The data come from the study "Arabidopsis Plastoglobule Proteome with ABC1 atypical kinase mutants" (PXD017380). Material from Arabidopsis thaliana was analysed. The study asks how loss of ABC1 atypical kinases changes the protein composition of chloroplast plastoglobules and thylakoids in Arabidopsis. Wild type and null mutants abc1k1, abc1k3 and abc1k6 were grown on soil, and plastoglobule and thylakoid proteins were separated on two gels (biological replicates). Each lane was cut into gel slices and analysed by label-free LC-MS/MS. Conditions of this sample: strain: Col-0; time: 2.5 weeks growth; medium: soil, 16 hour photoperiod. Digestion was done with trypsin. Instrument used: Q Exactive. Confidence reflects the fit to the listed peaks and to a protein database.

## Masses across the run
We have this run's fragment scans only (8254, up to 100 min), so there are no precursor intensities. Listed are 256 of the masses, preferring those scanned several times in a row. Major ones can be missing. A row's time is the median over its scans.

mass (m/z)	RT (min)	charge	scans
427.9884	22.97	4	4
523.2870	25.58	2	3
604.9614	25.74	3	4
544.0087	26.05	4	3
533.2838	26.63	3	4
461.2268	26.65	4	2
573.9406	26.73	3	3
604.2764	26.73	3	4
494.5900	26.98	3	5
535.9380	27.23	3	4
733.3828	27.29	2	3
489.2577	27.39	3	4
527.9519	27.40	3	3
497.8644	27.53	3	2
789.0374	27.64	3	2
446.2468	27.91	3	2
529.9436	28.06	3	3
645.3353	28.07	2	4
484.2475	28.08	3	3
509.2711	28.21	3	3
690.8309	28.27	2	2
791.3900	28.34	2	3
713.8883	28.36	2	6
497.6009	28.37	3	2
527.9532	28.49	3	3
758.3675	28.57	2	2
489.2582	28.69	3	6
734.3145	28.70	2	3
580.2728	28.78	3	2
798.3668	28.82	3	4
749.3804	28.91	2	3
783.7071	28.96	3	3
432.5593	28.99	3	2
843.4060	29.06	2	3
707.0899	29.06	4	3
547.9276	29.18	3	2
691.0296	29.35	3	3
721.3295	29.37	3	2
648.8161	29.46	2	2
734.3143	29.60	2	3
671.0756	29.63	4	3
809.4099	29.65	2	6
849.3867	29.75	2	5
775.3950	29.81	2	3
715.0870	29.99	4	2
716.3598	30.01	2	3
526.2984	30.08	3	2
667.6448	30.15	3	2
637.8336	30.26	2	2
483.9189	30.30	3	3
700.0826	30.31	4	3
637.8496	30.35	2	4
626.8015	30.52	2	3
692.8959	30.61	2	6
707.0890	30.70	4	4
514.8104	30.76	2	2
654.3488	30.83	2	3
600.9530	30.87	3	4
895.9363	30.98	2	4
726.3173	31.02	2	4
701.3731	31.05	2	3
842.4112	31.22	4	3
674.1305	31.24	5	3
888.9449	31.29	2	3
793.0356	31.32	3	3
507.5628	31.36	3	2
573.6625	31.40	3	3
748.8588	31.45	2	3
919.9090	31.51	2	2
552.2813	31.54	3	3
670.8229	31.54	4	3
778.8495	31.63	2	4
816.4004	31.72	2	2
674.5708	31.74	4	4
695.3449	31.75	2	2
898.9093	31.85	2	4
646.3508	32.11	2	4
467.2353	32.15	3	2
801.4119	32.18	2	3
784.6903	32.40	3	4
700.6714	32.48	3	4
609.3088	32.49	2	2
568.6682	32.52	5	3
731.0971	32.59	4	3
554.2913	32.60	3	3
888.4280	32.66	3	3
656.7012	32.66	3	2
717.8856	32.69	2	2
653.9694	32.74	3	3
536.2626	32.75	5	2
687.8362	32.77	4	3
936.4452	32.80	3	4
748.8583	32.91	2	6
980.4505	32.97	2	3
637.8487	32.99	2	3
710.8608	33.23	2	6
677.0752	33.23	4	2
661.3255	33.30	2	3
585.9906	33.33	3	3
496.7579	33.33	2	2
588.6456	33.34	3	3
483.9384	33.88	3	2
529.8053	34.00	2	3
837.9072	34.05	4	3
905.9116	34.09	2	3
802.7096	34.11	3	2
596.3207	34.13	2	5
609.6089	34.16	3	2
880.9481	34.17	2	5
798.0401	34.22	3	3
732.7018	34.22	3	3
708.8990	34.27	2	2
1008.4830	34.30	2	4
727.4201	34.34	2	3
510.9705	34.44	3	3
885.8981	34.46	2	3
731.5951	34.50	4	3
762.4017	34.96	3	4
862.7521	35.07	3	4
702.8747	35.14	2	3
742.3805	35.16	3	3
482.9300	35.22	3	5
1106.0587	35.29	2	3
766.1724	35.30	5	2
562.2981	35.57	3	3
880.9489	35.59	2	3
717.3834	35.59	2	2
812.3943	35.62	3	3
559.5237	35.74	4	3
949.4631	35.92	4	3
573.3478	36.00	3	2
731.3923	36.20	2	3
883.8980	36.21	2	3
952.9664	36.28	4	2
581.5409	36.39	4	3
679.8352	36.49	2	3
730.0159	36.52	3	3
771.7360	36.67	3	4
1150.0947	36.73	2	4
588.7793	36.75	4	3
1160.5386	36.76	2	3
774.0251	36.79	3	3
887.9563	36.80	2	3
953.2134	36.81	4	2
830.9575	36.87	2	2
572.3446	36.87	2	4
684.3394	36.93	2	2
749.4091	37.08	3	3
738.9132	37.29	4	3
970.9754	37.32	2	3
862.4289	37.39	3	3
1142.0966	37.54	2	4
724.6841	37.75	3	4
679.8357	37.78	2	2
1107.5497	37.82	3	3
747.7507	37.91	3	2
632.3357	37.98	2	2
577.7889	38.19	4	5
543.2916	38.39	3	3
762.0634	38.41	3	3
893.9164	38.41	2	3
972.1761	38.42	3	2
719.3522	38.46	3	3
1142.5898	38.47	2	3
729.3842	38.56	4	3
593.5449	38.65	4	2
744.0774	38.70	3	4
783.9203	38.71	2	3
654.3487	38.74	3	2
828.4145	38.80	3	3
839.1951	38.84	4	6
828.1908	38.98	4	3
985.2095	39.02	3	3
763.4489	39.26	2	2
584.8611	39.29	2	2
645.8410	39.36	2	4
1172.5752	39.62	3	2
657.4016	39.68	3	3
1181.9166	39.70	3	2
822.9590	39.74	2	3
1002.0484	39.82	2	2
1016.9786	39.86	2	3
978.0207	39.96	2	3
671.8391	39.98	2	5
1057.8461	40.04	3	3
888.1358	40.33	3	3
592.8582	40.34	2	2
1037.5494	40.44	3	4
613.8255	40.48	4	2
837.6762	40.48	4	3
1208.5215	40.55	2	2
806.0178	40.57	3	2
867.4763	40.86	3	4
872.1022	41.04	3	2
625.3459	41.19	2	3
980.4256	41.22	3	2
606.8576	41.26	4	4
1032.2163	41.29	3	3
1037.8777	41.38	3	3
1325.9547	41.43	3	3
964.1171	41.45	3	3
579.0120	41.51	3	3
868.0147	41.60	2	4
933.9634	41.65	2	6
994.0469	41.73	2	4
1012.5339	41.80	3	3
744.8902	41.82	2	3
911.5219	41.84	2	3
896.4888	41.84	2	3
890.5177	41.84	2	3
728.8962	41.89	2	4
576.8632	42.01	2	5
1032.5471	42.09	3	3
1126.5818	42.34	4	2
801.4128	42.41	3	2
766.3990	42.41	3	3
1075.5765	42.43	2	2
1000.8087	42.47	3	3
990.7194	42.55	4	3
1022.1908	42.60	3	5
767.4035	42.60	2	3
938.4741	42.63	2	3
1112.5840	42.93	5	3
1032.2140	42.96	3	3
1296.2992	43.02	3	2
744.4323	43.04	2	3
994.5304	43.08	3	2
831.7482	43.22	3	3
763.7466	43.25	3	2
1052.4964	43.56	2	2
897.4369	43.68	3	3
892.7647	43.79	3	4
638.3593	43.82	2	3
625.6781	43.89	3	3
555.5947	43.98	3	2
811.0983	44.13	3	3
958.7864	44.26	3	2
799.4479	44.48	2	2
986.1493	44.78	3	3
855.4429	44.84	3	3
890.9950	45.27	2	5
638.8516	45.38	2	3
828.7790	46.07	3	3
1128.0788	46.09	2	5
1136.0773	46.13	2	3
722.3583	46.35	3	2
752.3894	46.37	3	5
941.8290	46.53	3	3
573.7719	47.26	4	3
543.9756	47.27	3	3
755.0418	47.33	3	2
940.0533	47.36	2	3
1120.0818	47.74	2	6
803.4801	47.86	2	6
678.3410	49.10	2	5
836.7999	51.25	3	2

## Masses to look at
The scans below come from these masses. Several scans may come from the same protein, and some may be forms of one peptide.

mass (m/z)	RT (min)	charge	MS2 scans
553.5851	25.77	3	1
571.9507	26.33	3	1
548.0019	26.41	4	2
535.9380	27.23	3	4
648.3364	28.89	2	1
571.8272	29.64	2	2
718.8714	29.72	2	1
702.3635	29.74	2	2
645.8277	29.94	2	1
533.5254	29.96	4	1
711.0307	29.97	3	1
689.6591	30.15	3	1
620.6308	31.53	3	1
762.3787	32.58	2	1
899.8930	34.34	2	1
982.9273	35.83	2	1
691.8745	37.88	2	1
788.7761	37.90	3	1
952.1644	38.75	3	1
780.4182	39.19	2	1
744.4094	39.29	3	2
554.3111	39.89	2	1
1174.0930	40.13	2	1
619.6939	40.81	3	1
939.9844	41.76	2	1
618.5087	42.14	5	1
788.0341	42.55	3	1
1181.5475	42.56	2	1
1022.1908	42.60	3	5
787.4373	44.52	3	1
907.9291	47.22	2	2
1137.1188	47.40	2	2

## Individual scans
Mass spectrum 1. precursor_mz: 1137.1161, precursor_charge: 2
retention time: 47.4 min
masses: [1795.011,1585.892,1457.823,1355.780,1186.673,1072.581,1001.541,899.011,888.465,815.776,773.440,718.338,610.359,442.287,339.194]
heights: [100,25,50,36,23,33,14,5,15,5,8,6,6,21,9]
Proposed sequence: SVYEPLQTGLIAIDSMIPIGR - good
From: ATP synthase subunit alpha, chloroplastic (atpA, P56757)
Fragment assignments: 610.359 = int PLQTGL | 773.440 = y7 | 888.465 = y8 | 1001.541 = y9 | 1072.581 = y10 | 1355.780 = y13 | 1795.011 = y17

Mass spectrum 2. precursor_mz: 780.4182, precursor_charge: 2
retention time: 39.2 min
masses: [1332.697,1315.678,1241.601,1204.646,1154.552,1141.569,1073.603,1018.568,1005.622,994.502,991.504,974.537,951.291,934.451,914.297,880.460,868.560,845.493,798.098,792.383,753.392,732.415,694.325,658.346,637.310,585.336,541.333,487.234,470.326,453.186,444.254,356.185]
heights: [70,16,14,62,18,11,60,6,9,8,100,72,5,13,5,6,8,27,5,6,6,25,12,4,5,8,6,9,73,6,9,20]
Proposed sequence: VQQMVELFDPVVR - firm
From: At1g50450/F11F12_20 (At1g50450, Q94BZ0)
Fragment assignments: 487.234 = b4 | 585.336 = y5 | 658.346 = y11-NH3++ | 732.415 = y6 | 845.493 = y7 | 974.537 = y8 | 1073.603 = y9 | 1204.646 = y10 | 1315.678 = y11-NH3 | 1332.697 = y11

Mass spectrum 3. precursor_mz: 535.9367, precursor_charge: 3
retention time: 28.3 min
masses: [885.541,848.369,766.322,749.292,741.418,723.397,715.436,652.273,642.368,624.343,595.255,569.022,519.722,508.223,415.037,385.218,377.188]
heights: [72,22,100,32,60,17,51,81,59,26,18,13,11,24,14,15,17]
Proposed sequence: EKLDGVVVNGSMDSR - good
From: Cysteine desulfurase, mitochondrial (NIFS1, O49543)
Fragment assignments: 508.223 = y4 | 595.255 = y5 | 624.343 = b6-H2O | 652.273 = y6 | 741.418 = b7 | 749.292 = y7-NH3 | 766.322 = y7 | 848.369 = y8-NH3

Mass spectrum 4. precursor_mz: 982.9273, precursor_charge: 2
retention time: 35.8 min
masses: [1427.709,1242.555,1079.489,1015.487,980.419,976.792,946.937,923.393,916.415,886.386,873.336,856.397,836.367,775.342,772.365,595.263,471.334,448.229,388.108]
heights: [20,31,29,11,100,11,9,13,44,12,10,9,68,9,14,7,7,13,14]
Proposed sequence: IGFEEM(+15.99)YVGSPGSM(+15.99)WDK - good
From: Photosynthetic NDH subunit of subcomplex B 2, chloroplastic (PNSB2, Q94AQ8)
Fragment assignments: 595.263 = y4 | 772.365 = y7-CH4SO | 836.367 = y7 | 923.393 = y8 | 980.419 = y9 | 1015.487 = y10-CH4SO | 1079.489 = y10 | 1242.555 = y11

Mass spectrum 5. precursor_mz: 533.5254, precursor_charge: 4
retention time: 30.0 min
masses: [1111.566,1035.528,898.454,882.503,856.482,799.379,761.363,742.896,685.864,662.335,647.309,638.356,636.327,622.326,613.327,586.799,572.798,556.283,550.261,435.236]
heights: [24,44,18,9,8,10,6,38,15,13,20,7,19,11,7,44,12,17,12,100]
Proposed sequence: YPLPQGEIHHVVNPDPYR - good
From: Alanine--glyoxylate aminotransferase 2 homolog 1, mitochondrial (AGT2, Q940M2)
Fragment assignments: 435.236 = y3 | 550.261 = y4 | 586.799 = b10++ | 636.327 = b11++ | 647.309 = y5 | 685.864 = b12++ | 742.896 = b13++ | 761.363 = y6 | 898.454 = b8 | 1035.528 = b9

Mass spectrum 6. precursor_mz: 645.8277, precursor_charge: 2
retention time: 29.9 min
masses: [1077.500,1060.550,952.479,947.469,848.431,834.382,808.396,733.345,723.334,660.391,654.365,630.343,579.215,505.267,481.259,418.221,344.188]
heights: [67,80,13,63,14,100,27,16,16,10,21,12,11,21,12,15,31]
Proposed sequence: TELLTDEADGVK - good
From: Protein STRICTOSIDINE SYNTHASE-LIKE 7 (SSL7, Q9SD04)
Fragment assignments: 344.188 = b3 | 733.345 = y7 | 834.382 = y8 | 947.469 = y9 | 1060.550 = y10

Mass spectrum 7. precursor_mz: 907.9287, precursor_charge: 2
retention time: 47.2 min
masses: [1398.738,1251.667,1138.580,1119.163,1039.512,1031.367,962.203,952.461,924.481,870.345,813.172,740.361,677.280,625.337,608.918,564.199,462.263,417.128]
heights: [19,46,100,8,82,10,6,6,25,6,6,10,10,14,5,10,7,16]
Proposed sequence: DDADFLVDALDYSISR - firm
From: Alanine--glyoxylate aminotransferase 2 homolog 1, mitochondrial (AGT2, Q940M2)
Fragment assignments: 417.128 = b4 | 462.263 = y4 | 564.199 = b5 | 625.337 = y5 | 677.280 = b6 | 740.361 = y6 | 924.481 = y8 | 1039.512 = y9 | 1138.580 = y10 | 1251.667 = y11 | 1398.738 = y12

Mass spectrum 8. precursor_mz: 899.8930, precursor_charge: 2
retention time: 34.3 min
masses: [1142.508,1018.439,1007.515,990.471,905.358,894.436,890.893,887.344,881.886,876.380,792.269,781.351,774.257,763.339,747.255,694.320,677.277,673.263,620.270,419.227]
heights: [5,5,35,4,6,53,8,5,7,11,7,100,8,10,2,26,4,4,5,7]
Proposed sequence: no peptide assigned

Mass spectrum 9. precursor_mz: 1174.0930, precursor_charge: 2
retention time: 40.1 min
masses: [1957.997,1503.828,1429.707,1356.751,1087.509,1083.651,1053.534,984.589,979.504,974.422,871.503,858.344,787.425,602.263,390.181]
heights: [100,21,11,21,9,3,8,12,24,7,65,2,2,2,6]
Proposed sequence: NQFPGANDFGSEVIPGATSLGLR - good
From: Glucose-1-phosphate adenylyltransferase small subunit, chloroplastic (APS1, P55228)
Fragment assignments: 390.181 = b3 | 871.503 = y9 | 979.504 = y20++ | 984.589 = y10 | 1083.651 = y11 | 1356.751 = y14 | 1503.828 = y15 | 1957.997 = y20

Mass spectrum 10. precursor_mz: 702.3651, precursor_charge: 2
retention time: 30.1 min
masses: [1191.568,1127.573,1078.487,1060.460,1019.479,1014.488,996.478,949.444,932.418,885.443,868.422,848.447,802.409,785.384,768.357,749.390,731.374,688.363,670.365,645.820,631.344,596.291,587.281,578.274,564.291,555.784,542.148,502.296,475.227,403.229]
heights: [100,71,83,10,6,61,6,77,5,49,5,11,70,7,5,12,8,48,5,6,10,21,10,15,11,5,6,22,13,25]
Proposed sequence: LVLEM(+15.99)NGEVVER - firm
From: NADH dehydrogenase [ubiquinone] iron-sulfur protein 2 (NAD7, P93306)
Fragment assignments: 403.229 = y3 | 475.227 = y8++ | 502.296 = y4 | 564.291 = y10-CH4SO++ | 587.281 = y10-H2O++ | 596.291 = y10++ | 631.344 = y5 | 645.820 = y11++ | 670.365 = y6-H2O | 688.363 = y6 | 785.384 = y7-NH3 | 802.409 = y7 | 885.443 = y8-CH4SO | 932.418 = y8-NH3 | 949.444 = y8 | 1014.488 = y9-CH4SO | 1060.460 = y9-H2O | 1078.487 = y9 | 1127.573 = y10-CH4SO | 1191.568 = y10

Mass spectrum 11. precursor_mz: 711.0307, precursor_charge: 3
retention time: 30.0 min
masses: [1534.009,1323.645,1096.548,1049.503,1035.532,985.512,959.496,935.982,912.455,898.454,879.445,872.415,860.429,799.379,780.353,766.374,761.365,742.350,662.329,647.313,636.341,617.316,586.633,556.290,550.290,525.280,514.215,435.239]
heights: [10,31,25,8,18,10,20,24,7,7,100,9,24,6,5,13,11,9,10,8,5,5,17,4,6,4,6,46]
Same neutral mass as scan 5, at another charge and at about the same time. Shared peaks include scan 5's b8, b9, b11++, y3, y5 and y6.
Proposed sequence: YPLPQGEIHHVVNPDPYR - firm
From: Alanine--glyoxylate aminotransferase 2 homolog 1, mitochondrial (AGT2, Q940M2)
Fragment assignments: 435.239 = y3 | 586.633 = y15+++ | 617.316 = y10++ | 636.341 = b11++ | 647.313 = y5 | 662.329 = int PQGEIH | 761.365 = y6 | 860.429 = y7 | 879.445 = y15++ | 898.454 = b8 | 935.982 = y16++ | 959.496 = y8 | 1035.532 = b9 | 1096.548 = y9

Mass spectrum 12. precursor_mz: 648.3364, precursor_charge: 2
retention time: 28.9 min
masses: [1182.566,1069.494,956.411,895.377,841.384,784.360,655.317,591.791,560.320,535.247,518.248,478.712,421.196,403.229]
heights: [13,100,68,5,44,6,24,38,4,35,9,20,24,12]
Proposed sequence: ILLDGEHDIDR - firm
From: Fructose-bisphosphate aldolase 2, chloroplastic (FBA2, Q944G9)
Fragment assignments: 403.229 = y3 | 421.196 = y7++ | 478.712 = y8++ | 518.248 = y4 | 535.247 = y9++ | 591.791 = y10++ | 655.317 = y5 | 784.360 = y6 | 841.384 = y7 | 956.411 = y8 | 1069.494 = y9 | 1182.566 = y10

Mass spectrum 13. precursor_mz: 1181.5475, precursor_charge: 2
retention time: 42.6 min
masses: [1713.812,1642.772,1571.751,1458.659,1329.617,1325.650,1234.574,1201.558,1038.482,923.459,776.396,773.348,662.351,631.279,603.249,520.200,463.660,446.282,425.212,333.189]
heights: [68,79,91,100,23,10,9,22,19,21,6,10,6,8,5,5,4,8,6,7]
Proposed sequence: TVDDFAAAIEQYDFNSEIGTR - firm
From: Small ribosomal subunit protein bS1c (RPS1, Q93VC7)
Fragment assignments: 333.189 = y3 | 446.282 = y4 | 631.279 = b6-H2O | 662.351 = y6 | 773.348 = b8-H2O | 776.396 = y7 | 923.459 = y8 | 1038.482 = y9 | 1201.558 = y10 | 1329.617 = y11 | 1458.659 = y12 | 1571.751 = y13 | 1642.772 = y14 | 1713.812 = y15

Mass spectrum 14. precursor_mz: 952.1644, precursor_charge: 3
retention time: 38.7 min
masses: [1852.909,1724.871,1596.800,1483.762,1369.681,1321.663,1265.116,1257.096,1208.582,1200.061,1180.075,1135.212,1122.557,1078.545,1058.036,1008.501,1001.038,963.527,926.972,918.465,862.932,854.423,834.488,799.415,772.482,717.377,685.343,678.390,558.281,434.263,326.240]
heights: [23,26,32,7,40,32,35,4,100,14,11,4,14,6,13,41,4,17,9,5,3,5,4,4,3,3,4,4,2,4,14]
Proposed sequence: LVLLGDEVYQQNIYQDERPFISSK - firm
From: Glutamate--glyoxylate aminotransferase 1 (GGAT1, Q9LR30) (or a close relative)
Fragment assignments: 326.240 = b3 | 434.263 = y4 | 678.390 = y6 | 685.343 = y11++ | 834.488 = y7 | 854.423 = y14-NH3++ | 862.932 = y14++ | 918.465 = y15-NH3++ | 926.972 = y15++ | 963.527 = y8 | 1008.501 = y16++ | 1058.036 = y17++ | 1078.545 = y9 | 1122.557 = y18++ | 1180.075 = y19++ | 1200.061 = y20-NH3++ | 1208.582 = y20++ | 1265.116 = y21++ | 1321.663 = y22++ | 1369.681 = y11 | 1596.800 = y13 | 1724.871 = y14 | 1852.909 = y15

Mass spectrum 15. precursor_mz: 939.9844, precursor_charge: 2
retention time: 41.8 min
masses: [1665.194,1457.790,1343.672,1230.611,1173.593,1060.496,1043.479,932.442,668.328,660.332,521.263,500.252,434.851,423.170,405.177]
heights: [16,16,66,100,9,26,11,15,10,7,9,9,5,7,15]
Proposed sequence: ATYSLLGLQTYFTSGEK - good
From: Obg-like ATPase 1 (ENGD-2, F4I3J0)
Fragment assignments: 405.177 = b4-H2O | 521.263 = y5 | 668.328 = y6 | 932.442 = y8 | 1043.479 = y9-NH3 | 1060.496 = y9 | 1173.593 = y10 | 1230.611 = y11 | 1343.672 = y12

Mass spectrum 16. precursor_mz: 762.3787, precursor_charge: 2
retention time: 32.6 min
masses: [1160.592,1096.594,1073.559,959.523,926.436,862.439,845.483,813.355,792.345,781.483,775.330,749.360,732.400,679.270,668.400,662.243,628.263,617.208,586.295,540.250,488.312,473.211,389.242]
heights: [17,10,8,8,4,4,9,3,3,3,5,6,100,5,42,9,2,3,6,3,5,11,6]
Proposed sequence: FSESNNIPM(+15.99)VELK - firm
From: Photosynthetic NDH subunit of subcomplex B 2, chloroplastic (PNSB2, Q94AQ8)
Fragment assignments: 389.242 = y3 | 473.211 = int PM(+15.99)VE | 488.312 = y4 | 586.295 = int PM(+15.99)VEL | 662.243 = b6-NH3 | 668.400 = y6-CH4SO | 679.270 = b6 | 732.400 = y6 | 775.330 = b7-NH3 | 781.483 = y7-CH4SO | 792.345 = b7 | 845.483 = y7 | 959.523 = y8 | 1073.559 = y9 | 1160.592 = y10

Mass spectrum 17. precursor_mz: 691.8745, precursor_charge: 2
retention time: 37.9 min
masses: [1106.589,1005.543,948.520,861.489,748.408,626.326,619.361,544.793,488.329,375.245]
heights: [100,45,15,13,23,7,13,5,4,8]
Proposed sequence: LYTGSLEMISLR - firm
From: Alanine--glyoxylate aminotransferase 2 homolog 1, mitochondrial (AGT2, Q940M2)
Fragment assignments: 544.793 = y10-H2O++ | 619.361 = y5 | 626.326 = y11-H2O++ | 748.408 = y6 | 861.489 = y7 | 948.520 = y8 | 1005.543 = y9 | 1106.589 = y10

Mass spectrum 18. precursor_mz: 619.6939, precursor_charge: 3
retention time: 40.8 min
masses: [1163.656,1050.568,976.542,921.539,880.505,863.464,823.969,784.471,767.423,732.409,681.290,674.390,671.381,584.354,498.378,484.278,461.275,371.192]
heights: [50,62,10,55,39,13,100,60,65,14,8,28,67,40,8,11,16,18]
Proposed sequence: PLLADALIEHLSPIQAR - firm
From: Tryptophan--tRNA ligase, chloroplastic/mitochondrial (OVA4, Q8RXE9)
Fragment assignments: 371.192 = int LADA | 461.275 = y8++ | 584.354 = y5 | 671.381 = y6 | 674.390 = y12++ | 767.423 = y14++ | 784.471 = y7 | 823.969 = y15++ | 880.505 = y16++ | 921.539 = y8 | 1050.568 = y9 | 1163.656 = y10

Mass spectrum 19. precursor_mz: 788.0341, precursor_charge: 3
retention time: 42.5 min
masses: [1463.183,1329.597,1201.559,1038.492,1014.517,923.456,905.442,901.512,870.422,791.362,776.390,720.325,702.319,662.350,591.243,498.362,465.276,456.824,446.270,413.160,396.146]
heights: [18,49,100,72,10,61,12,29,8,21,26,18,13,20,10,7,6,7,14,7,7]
The same neutral mass as scan 13, in a different charge state and at about the same time. Shared peaks include scan 13's y6, y7, y8, y9, y10 and y11.
Proposed sequence: TVDDFAAAIEQYDFNSEIGTR - good
From: Small ribosomal subunit protein bS1c (RPS1, Q93VC7)
Fragment assignments: 413.160 = b4-H2O | 446.270 = y4 | 662.350 = y6 | 702.319 = b7-H2O | 720.325 = b7 | 776.390 = y7 | 791.362 = b8 | 905.442 = y8-H2O | 923.456 = y8 | 1038.492 = y9 | 1201.559 = y10 | 1329.597 = y11

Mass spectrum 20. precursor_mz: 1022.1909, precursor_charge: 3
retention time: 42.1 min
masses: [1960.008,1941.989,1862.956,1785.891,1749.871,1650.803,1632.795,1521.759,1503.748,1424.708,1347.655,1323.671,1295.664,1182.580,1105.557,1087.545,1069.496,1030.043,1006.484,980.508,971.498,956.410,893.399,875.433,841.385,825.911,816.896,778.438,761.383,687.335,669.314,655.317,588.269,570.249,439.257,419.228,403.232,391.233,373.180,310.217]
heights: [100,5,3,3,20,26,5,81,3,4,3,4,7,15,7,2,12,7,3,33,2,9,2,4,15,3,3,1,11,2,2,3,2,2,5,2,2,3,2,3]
Compared with scan 12, this peptide measures about 1768.89 Da heavier. Shared peaks include scan 12's y3, y5, y7, y8, y9 and y10.
Proposed sequence: YAAISQDSGLVPIVEPEILLDGEHDIDR - firm
From: Fructose-bisphosphate aldolase 2, chloroplastic (FBA2, Q944G9)
Fragment assignments: 391.233 = a4 | 403.232 = y3 | 419.228 = b4 | 439.257 = int PIVE | 655.317 = y5 | 761.383 = y13++ | 816.896 = y14-H2O++ | 825.911 = y14++ | 841.385 = y7 | 875.433 = y15++ | 893.399 = b9 | 956.410 = y8 | 971.498 = y17-H2O++ | 980.508 = y17++ | 1006.484 = b10 | 1030.043 = y18++ | 1069.496 = y9 | 1087.545 = b11-H2O | 1105.557 = b11 | 1182.580 = y10 | 1295.664 = y11 | 1323.671 = y24++ | 1424.708 = y12 | 1503.748 = y13-H2O | 1521.759 = y13 | 1632.795 = y14-H2O | 1650.803 = y14 | 1749.871 = y15 | 1862.956 = y16 | 1941.989 = y17-H2O | 1960.008 = y17

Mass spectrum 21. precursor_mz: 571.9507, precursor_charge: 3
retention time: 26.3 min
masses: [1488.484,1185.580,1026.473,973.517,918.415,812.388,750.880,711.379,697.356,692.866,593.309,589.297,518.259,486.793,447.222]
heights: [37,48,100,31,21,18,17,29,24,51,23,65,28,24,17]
Proposed sequence: DVGEKPAVDDVAADANK - good
From: RGG repeats nuclear RNA binding protein A (RGGA, O23523)
Fragment assignments: 447.222 = y4 | 518.259 = y5 | 589.297 = y6 | 697.356 = b7 | 918.415 = y9 | 1026.473 = b10 | 1185.580 = y12

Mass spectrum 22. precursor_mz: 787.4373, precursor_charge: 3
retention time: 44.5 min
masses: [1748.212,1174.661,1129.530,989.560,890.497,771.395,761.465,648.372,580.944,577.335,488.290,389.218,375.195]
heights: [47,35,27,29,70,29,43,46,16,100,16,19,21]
Proposed sequence: VAGFIAETIQGVGGAVELAPGYLK - good
From: Alanine--glyoxylate aminotransferase 2 homolog 1, mitochondrial (AGT2, Q940M2)
Fragment assignments: 389.218 = int AGFI | 488.290 = b5 | 577.335 = y5 | 648.372 = y6 | 761.465 = y7 | 771.395 = b8-H2O | 890.497 = y8 | 989.560 = y9 | 1174.661 = y12

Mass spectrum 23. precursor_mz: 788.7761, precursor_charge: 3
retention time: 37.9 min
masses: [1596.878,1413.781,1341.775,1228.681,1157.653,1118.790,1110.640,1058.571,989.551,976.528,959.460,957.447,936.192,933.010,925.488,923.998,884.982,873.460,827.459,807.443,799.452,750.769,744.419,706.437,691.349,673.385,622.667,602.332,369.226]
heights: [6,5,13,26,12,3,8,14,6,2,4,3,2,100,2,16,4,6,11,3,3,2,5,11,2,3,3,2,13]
Proposed sequence: TVVSIPNGPSALAVK(+57.02)EAAWGLAR - fair
From: Fructose-bisphosphate aldolase 2, chloroplastic (FBA2, Q944G9) (or a close relative), if the peptide is right
Fragment assignments: 602.332 = y5 | 673.385 = y6 | 744.419 = y7 | 827.459 = y16++ | 873.460 = y8 | 923.998 = y18-H2O++ | 933.010 = y18++ | 989.551 = y19++ | 1058.571 = y9 | 1157.653 = y10 | 1228.681 = y11 | 1341.775 = y12 | 1596.878 = y15

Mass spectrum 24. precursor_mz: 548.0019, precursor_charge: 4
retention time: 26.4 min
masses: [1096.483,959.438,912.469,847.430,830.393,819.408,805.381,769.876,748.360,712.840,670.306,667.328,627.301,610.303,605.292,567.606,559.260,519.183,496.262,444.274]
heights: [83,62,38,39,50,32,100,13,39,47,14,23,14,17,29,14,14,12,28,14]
Proposed sequence: VFDAM(+15.99)NASQIHEYGNPHSR - firm
From: Cysteine desulfurase, mitochondrial (NIFS1, O49543)
Fragment assignments: 496.262 = y4 | 605.292 = y10++ | 610.303 = y5 | 667.328 = y6 | 712.840 = y12++ | 748.360 = y13++ | 805.381 = y14++ | 830.393 = y7 | 959.438 = y8 | 1096.483 = y9

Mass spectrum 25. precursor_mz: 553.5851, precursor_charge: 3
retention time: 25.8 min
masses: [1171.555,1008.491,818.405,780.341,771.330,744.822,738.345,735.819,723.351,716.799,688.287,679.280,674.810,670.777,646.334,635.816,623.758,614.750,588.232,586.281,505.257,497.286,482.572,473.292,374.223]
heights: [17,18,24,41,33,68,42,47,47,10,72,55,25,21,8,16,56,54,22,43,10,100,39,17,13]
Proposed sequence: unknown

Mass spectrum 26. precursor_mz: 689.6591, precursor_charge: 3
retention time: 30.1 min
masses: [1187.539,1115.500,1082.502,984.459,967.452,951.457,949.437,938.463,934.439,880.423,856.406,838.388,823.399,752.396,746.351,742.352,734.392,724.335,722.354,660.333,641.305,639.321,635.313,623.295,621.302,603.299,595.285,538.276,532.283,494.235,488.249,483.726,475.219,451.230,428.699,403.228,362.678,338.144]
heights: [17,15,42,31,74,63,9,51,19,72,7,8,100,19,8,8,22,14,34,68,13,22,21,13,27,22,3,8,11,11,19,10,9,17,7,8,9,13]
Proposed sequence: unidentified

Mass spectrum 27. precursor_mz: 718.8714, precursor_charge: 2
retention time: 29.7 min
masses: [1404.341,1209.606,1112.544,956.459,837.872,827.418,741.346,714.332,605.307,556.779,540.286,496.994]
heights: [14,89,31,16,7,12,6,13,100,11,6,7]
Proposed sequence: NLPGVELC(+71.04)HVER - good
From: Large ribosomal subunit protein uL4y (RPL4D, P49691) (or a close relative)
Fragment assignments: 540.286 = y4 | 556.779 = y9++ | 605.307 = y10++ | 714.332 = y5 | 827.418 = y6 | 956.459 = y7 | 1112.544 = y9 | 1209.606 = y10

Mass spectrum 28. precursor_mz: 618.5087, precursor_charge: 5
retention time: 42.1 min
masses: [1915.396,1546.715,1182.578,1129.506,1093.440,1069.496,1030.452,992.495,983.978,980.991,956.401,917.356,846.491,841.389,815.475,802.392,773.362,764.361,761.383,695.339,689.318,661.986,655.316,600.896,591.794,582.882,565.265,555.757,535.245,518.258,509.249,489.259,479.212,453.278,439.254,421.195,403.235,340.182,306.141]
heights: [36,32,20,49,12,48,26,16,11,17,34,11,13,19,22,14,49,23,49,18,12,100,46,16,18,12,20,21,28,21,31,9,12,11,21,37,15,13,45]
Proposed sequence: YAAISQDSGLVPIVEPEILLDGEHDIDR plus an aluminium ion in place of three protons (+23.958 Da), site not determined - tentative
From: Fructose-bisphosphate aldolase 2, chloroplastic (FBA2, Q944G9), if the peptide is right
Fragment assignments: 306.141 = b3 | 403.235 = y3 | 421.195 = y7++ | 439.254 = int PIVE | 518.258 = y4 | 535.245 = y9++ | 591.794 = y10++ | 655.316 = y5 | 761.383 = y13++ | 841.389 = y7 | 917.356 = b9 | 956.401 = y8 | 1030.452 = b10 | 1069.496 = y9 | 1129.506 = b11 | 1182.578 = y10

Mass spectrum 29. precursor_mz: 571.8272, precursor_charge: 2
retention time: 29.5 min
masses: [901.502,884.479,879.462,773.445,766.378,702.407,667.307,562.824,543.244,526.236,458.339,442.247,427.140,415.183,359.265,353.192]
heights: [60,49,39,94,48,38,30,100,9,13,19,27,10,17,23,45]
Proposed sequence: QLQAEDVIVK - firm
From: Small ribosomal subunit protein bS1c (RPS1, Q93VC7)
Fragment assignments: 359.265 = y3 | 415.183 = int AEDV | 442.247 = y8-H2O++ | 458.339 = y4 | 562.824 = p-H2O++ | 667.307 = b6-H2O | 702.407 = y6 | 766.378 = b7-H2O | 773.445 = y7 | 879.462 = b8-H2O | 884.479 = y8-NH3 | 901.502 = y8

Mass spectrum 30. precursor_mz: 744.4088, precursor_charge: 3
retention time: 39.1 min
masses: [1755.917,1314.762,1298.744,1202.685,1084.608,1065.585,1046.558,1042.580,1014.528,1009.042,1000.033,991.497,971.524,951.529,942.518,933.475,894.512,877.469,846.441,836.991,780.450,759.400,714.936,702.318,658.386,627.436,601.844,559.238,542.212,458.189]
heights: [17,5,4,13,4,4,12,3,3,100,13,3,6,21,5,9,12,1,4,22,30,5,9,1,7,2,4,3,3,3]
Proposed sequence: unidentified

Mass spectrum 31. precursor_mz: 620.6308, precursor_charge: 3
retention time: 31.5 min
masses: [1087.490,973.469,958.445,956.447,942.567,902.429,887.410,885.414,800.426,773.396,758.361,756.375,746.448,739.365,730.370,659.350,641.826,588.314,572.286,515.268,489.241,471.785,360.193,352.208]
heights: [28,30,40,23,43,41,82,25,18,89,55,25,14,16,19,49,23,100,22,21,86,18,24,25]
Proposed sequence: THLYGWEAENAVENAR - firm
From: Cysteine desulfurase, mitochondrial (NIFS1, O49543)
Fragment assignments: 360.193 = y3 | 489.241 = y4 | 515.268 = b4 | 572.286 = b5 | 588.314 = y5 | 659.350 = y6 | 730.370 = a6 | 756.375 = y7-NH3 | 758.361 = b6 | 773.396 = y7 | 885.414 = y8-NH3 | 887.410 = b7 | 902.429 = y8 | 956.447 = y9-NH3 | 958.445 = b8 | 973.469 = y9 | 1087.490 = b9

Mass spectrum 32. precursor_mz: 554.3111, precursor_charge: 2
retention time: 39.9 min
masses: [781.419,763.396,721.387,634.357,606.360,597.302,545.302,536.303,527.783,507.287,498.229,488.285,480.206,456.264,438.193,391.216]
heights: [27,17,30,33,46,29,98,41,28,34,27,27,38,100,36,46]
Proposed sequence: GGLVALVEGLR with an aluminium ion in place of three protons (+23.958 Da) (unlocalised) - tentative
From: Small ribosomal subunit protein bS1c (RPS1, Q93VC7), if the peptide is right
Fragment assignments: 391.216 = y7++ | 488.285 = y9-H2O++ | 498.229 = y4 | 545.302 = p-H2O++ | 597.302 = y5 | 763.396 = b8 | 781.419 = y7

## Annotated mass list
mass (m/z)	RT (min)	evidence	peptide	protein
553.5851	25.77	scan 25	unknown	-
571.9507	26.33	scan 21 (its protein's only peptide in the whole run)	DVGEKPAVDDVAADANK	RGGA (rests on one peptide)
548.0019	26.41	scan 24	VFDAM(+15.99)NASQIHEYGNPHSR	NIFS1
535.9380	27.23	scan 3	EKLDGVVVNGSMDSR	NIFS1
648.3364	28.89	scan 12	ILLDGEHDIDR	FBA2
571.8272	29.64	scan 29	QLQAEDVIVK	RPS1
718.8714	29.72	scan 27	NLPGVELC(+71.04)HVER	RPL4D (or a close relative)
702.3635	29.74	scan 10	LVLEM(+15.99)NGEVVER	NAD7
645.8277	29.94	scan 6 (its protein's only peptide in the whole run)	TELLTDEADGVK	SSL7 (rests on one peptide)
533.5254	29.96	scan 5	YPLPQGEIHHVVNPDPYR	AGT2
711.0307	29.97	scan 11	YPLPQGEIHHVVNPDPYR	AGT2
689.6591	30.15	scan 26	unknown	-
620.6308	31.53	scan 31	THLYGWEAENAVENAR	NIFS1
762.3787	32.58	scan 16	FSESNNIPM(+15.99)VELK	PNSB2
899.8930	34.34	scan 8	unknown	-
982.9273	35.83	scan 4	IGFEEM(+15.99)YVGSPGSM(+15.99)WDK	PNSB2
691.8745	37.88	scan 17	LYTGSLEMISLR	AGT2
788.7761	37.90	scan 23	TVVSIPNGPSALAVK(+57.02)EAAWGLAR (uncertain)	FBA2 (or a close relative), if the peptide is right
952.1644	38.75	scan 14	LVLLGDEVYQQNIYQDERPFISSK	GGAT1 (or a close relative)
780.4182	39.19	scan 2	VQQMVELFDPVVR	At1g50450/F11F12_20 (Q94BZ0)
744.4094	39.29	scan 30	unknown	-
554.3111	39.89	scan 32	GGLVALVEGLR and an aluminium ion in place of three protons (+23.958 Da), position not fixed by the fragments (only a guess)	RPS1, if the peptide is right
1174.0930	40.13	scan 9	NQFPGANDFGSEVIPGATSLGLR	APS1
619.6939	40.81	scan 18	PLLADALIEHLSPIQAR	OVA4
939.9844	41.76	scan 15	ATYSLLGLQTYFTSGEK	ENGD-2
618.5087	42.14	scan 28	YAAISQDSGLVPIVEPEILLDGEHDIDR with an aluminium ion in place of three protons (+23.958 Da); the site is not settled (only a guess)	FBA2, if the peptide is right
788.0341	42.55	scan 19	TVDDFAAAIEQYDFNSEIGTR	RPS1
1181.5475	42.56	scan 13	TVDDFAAAIEQYDFNSEIGTR	RPS1
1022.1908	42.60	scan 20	YAAISQDSGLVPIVEPEILLDGEHDIDR	FBA2
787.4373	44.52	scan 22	VAGFIAETIQGVGGAVELAPGYLK	AGT2
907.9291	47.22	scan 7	DDADFLVDALDYSISR	AGT2
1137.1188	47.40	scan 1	SVYEPLQTGLIAIDSMIPIGR	atpA

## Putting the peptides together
- Scans 3, 24 and 31: 3 peptides of Cysteine desulfurase, mitochondrial (NIFS1, O49543). These scans cover residues 69-103 and 331-345 of its 453 residues.
- Scans 4 and 16: 2 peptides of Photosynthetic NDH subunit of subcomplex B 2, chloroplastic (PNSB2, Q94AQ8). These scans cover residues 44-56 and 294-310 of its 348 residues.
- Scans 5, 7, 11, 17 and 22: 4 peptides of Alanine--glyoxylate aminotransferase 2 homolog 1, mitochondrial (AGT2, Q940M2). These scans cover residues 176-187, 208-225, 251-274 and 460-475 of its 476 residues.
- Scans 12 and 20: 2 peptides of Fructose-bisphosphate aldolase 2, chloroplastic (FBA2, Q944G9). These scans cover residues 211-238 of its 398 residues. Scans 23 and 28 may belong here too.
- Scans 13, 19 and 29: 2 peptides of Small ribosomal subunit protein bS1c (RPS1, Q93VC7). These scans cover residues 81-101 and 182-191 of its 416 residues. Scan 32 may belong here too.